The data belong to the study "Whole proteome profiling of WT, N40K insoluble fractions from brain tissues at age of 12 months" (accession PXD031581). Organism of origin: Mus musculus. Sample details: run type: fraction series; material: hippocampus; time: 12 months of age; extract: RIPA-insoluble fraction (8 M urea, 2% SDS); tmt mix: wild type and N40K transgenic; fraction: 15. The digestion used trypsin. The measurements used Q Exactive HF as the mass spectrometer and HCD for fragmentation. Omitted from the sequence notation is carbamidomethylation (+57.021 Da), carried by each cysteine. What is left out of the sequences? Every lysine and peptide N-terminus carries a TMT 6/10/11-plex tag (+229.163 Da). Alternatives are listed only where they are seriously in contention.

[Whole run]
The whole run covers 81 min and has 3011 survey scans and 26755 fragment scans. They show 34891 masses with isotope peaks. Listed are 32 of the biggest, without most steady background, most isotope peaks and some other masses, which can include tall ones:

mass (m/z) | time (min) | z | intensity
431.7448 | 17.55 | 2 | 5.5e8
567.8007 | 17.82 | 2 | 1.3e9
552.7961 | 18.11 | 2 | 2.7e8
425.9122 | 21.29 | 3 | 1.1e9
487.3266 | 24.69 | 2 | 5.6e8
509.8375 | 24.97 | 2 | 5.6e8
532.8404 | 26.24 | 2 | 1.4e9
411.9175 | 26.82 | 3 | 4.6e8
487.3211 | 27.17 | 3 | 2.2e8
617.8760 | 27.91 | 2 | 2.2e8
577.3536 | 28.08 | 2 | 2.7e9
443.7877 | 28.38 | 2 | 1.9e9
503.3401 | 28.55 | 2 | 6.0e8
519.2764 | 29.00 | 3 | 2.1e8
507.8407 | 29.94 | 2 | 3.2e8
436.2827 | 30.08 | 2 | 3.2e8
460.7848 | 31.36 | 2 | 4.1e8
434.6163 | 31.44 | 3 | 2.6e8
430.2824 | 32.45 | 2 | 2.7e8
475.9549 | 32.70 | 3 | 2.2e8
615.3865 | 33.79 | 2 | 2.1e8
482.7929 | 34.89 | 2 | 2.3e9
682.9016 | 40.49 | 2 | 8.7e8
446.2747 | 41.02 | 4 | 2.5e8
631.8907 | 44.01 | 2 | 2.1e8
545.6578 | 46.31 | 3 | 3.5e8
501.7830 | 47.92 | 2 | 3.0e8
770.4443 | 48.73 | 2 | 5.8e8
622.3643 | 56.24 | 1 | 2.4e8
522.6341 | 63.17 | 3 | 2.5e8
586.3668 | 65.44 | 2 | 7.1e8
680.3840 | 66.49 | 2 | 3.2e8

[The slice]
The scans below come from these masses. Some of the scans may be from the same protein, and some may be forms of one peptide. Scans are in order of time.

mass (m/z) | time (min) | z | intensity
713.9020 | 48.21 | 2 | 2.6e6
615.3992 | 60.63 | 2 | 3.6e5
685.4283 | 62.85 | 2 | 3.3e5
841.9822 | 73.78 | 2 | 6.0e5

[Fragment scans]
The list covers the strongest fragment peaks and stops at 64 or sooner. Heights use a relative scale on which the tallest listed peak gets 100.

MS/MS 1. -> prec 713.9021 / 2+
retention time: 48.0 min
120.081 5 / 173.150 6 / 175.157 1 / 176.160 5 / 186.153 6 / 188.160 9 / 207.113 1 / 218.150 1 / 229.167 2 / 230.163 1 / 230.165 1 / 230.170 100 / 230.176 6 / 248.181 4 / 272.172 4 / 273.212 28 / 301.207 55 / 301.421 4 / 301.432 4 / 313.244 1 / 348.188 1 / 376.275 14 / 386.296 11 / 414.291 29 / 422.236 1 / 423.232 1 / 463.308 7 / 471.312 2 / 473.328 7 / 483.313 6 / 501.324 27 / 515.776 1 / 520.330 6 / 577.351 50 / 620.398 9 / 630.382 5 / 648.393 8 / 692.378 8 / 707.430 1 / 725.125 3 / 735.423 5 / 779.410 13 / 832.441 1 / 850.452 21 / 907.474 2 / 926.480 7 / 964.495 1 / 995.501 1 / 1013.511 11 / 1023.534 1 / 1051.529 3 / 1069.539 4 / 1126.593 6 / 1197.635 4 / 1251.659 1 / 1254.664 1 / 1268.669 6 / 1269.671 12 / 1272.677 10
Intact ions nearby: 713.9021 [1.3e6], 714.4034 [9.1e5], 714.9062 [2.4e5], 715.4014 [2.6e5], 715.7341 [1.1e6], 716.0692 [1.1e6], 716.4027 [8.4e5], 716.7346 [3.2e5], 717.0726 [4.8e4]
Putative IDs:
  ALSFSDGGSK, probability 99%
Assignments:
120.081 5 (immonium F) / 173.150 6 (?) / 175.157 1 (?) / 176.160 5 (?) / 186.153 6 (?) / 188.160 9 (?) / 207.113 1 (?) / 218.150 1 (?) / 229.167 2 (?) / 230.163 1 (?) / 230.165 1 (?) / 230.170 100 (intact tag) / 230.176 6 (?) / 248.181 4 (?) / 272.172 4 (?) / 273.212 28 (a1) / 301.207 55 (b1) / 301.421 4 (?) / 301.432 4 (?) / 313.244 1 (?) / 348.188 1 (?) / 376.275 14 (y1) / 386.296 11 (a2) / 414.291 29 (b2) / 422.236 1 (?) / 423.232 1 (?) / 463.308 7 (y2) / 471.312 2 (?) / 473.328 7 (a3) / 483.313 6 (b3-H2O) / 501.324 27 (b3) / 515.776 1 (?) / 520.330 6 (y3) / 577.351 50 (y4) / 620.398 9 (a4) / 630.382 5 (b4-H2O) / 648.393 8 (b4) / 692.378 8 (y5) / 707.430 1 (a5) / 725.125 3 (?) / 735.423 5 (b5) / 779.410 13 (y6) / 832.441 1 (b6-H2O) / 850.452 21 (b6) / 907.474 2 (b7) / 926.480 7 (y7) / 964.495 1 (b8) / 995.501 1 (y8-H2O) / 1013.511 11 (y8) / 1023.534 1 (a9) / 1051.529 3 (b9) / 1069.539 4 (?) / 1126.593 6 (y9) / 1197.635 4 (?) / 1251.659 1 (?) / 1254.664 1 (?) / 1268.669 6 (?) / 1269.671 12 (?) / 1272.677 10 (?)

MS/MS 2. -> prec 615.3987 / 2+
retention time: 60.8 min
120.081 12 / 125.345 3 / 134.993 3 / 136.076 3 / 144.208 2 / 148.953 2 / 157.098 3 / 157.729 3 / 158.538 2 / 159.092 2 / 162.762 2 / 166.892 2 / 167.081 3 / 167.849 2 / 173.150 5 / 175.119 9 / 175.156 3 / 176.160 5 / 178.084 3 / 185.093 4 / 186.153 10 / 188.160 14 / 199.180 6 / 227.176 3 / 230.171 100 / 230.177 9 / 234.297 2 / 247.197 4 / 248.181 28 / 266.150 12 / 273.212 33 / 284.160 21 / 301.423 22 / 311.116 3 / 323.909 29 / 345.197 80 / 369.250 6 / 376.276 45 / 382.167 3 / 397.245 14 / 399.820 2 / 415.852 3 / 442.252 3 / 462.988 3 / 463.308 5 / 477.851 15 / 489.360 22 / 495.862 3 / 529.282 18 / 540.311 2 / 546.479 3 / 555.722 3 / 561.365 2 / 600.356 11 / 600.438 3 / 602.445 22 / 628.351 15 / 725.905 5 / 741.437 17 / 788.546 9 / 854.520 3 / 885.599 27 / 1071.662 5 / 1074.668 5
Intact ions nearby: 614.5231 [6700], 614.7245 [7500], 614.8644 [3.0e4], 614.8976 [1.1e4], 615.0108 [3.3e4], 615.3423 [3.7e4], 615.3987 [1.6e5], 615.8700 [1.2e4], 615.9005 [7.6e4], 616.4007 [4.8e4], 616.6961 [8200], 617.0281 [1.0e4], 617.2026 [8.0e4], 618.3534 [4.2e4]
Putative IDs:
  DPSVLIK, probability 99%
Assignments:
120.081 12 (?) / 125.345 3 (?) / 134.993 3 (?) / 136.076 3 (?) / 144.208 2 (?) / 148.953 2 (?) / 157.098 3 (?) / 157.729 3 (?) / 158.538 2 (?) / 159.092 2 (?) / 162.762 2 (?) / 166.892 2 (?) / 167.081 3 (?) / 167.849 2 (?) / 173.150 5 (?) / 175.119 9 (?) / 175.156 3 (?) / 176.160 5 (?) / 178.084 3 (?) / 185.093 4 (?) / 186.153 10 (?) / 188.160 14 (?) / 199.180 6 (?) / 227.176 3 (?) / 230.171 100 (intact tag) / 230.177 9 (?) / 234.297 2 (?) / 247.197 4 (?) / 248.181 28 (?) / 266.150 12 (int PSV-H2O) / 273.212 33 (?) / 284.160 21 (int PSV) / 301.423 22 (?) / 311.116 3 (?) / 323.909 29 (?) / 345.197 80 (b1) / 369.250 6 (?) / 376.276 45 (y1) / 382.167 3 (?) / 397.245 14 (int PSVL) / 399.820 2 (?) / 415.852 3 (?) / 442.252 3 (b2) / 462.988 3 (?) / 463.308 5 (?) / 477.851 15 (?) / 489.360 22 (y2) / 495.862 3 (?) / 529.282 18 (b3) / 540.311 2 (?) / 546.479 3 (?) / 555.722 3 (?) / 561.365 2 (?) / 600.356 11 (a4) / 600.438 3 (?) / 602.445 22 (y3) / 628.351 15 (b4) / 725.905 5 (?) / 741.437 17 (b5) / 788.546 9 (y5) / 854.520 3 (b6) / 885.599 27 (y6) / 1071.662 5 (?) / 1074.668 5 (?)

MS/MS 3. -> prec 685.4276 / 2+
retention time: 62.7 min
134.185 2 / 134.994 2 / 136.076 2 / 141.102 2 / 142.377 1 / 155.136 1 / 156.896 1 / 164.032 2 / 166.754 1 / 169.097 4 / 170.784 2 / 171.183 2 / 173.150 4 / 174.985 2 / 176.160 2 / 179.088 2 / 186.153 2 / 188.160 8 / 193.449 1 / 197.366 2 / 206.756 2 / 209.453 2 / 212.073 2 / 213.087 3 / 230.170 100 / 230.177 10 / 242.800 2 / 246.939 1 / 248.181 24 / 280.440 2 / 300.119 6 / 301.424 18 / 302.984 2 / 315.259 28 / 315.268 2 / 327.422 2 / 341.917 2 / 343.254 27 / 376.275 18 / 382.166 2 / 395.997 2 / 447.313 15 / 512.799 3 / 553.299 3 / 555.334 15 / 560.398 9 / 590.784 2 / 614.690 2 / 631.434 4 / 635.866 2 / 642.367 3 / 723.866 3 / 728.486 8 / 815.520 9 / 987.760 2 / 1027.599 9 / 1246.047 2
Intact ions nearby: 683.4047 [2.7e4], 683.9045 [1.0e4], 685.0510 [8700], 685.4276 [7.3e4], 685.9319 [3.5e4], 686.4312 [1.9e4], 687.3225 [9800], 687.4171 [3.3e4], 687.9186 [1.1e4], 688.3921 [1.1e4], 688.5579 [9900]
Putative IDs:
  LPDSPALAK, probability 99%
Assignments:
134.185 2 (?) / 134.994 2 (?) / 136.076 2 (?) / 141.102 2 (?) / 142.377 1 (?) / 155.136 1 (?) / 156.896 1 (?) / 164.032 2 (?) / 166.754 1 (?) / 169.097 4 (?) / 170.784 2 (?) / 171.183 2 (?) / 173.150 4 (?) / 174.985 2 (?) / 176.160 2 (?) / 179.088 2 (?) / 186.153 2 (?) / 188.160 8 (?) / 193.449 1 (?) / 197.366 2 (?) / 206.756 2 (?) / 209.453 2 (?) / 212.073 2 (?) / 213.087 3 (?) / 230.170 100 (intact tag) / 230.177 10 (?) / 242.800 2 (?) / 246.939 1 (?) / 248.181 24 (?) / 280.440 2 (?) / 300.119 6 (int PDS) / 301.424 18 (?) / 302.984 2 (?) / 315.259 28 (a1) / 315.268 2 (?) / 327.422 2 (?) / 341.917 2 (?) / 343.254 27 (b1) / 376.275 18 (y1) / 382.166 2 (?) / 395.997 2 (?) / 447.313 15 (y2) / 512.799 3 (?) / 553.299 3 (?) / 555.334 15 (b3) / 560.398 9 (y3) / 590.784 2 (?) / 614.690 2 (?) / 631.434 4 (y4) / 635.866 2 (?) / 642.367 3 (b4) / 723.866 3 (?) / 728.486 8 (y5) / 815.520 9 (y6) / 987.760 2 (?) / 1027.599 9 (y8) / 1246.047 2 (?)

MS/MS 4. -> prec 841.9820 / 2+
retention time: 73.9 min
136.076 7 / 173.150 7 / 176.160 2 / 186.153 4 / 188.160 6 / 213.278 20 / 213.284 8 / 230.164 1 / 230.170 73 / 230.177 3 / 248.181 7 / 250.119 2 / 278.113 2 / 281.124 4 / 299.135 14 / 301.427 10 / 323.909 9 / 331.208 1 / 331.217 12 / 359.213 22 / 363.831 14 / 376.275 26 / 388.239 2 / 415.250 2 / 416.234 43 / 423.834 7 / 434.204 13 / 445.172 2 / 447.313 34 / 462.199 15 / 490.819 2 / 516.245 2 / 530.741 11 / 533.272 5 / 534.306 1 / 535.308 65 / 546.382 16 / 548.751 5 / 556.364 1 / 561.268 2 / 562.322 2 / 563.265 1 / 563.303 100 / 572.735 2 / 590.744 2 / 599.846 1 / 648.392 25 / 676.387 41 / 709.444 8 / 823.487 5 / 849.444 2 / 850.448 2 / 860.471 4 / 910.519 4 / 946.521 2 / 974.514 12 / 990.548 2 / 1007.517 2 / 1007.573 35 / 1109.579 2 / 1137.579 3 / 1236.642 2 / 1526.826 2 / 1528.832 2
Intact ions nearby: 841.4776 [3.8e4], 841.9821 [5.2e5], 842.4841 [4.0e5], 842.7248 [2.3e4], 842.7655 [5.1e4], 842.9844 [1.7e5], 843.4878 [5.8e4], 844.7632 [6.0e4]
Putative IDs:
  EGFIPSNYVAK, probability 99%
Assignments:
136.076 7 (immonium Y) / 173.150 7 (?) / 176.160 2 (?) / 186.153 4 (?) / 188.160 6 (?) / 213.278 20 (?) / 213.284 8 (?) / 230.164 1 (?) / 230.170 73 (intact tag) / 230.177 3 (?) / 248.181 7 (?) / 250.119 2 (int NY-CO) / 278.113 2 (int NY) / 281.124 4 (int PSN-H2O) / 299.135 14 (int PSN) / 301.427 10 (?) / 323.909 9 (?) / 331.208 1 (?) / 331.217 12 (a1) / 359.213 22 (b1) / 363.831 14 (?) / 376.275 26 (y1) / 388.239 2 (a2) / 415.250 2 (?) / 416.234 43 (b2) / 423.834 7 (?) / 434.204 13 (?) / 445.172 2 (?) / 447.313 34 (y2) / 462.199 15 (int PSNY) / 490.819 2 (?) / 516.245 2 (?) / 530.741 11 (?) / 533.272 5 (?) / 534.306 1 (?) / 535.308 65 (a3) / 546.382 16 (y3) / 548.751 5 (?) / 556.364 1 (?) / 561.268 2 (int PSNYV) / 562.322 2 (?) / 563.265 1 (?) / 563.303 100 (b3) / 572.735 2 (?) / 590.744 2 (?) / 599.846 1 (?) / 648.392 25 (a4) / 676.387 41 (b4) / 709.444 8 (y4) / 823.487 5 (y5) / 849.444 2 (?) / 850.448 2 (?) / 860.471 4 (b6) / 910.519 4 (y6) / 946.521 2 (a7) / 974.514 12 (b7) / 990.548 2 (y7-NH3) / 1007.517 2 (?) / 1007.573 35 (y7) / 1109.579 2 (a8) / 1137.579 3 (b8) / 1236.642 2 (b9) / 1526.826 2 (?) / 1528.832 2 (?)

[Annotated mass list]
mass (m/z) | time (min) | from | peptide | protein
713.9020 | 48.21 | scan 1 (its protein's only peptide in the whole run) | ALSFSDGGSK | Lzts1 (rests on one peptide)
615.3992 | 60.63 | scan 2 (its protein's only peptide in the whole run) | DPSVLIK | Ccar1 (rests on one peptide)
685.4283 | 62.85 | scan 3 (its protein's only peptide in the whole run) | LPDSPALAK | Stim1 (rests on one peptide)
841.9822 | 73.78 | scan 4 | EGFIPSNYVAK | Lyn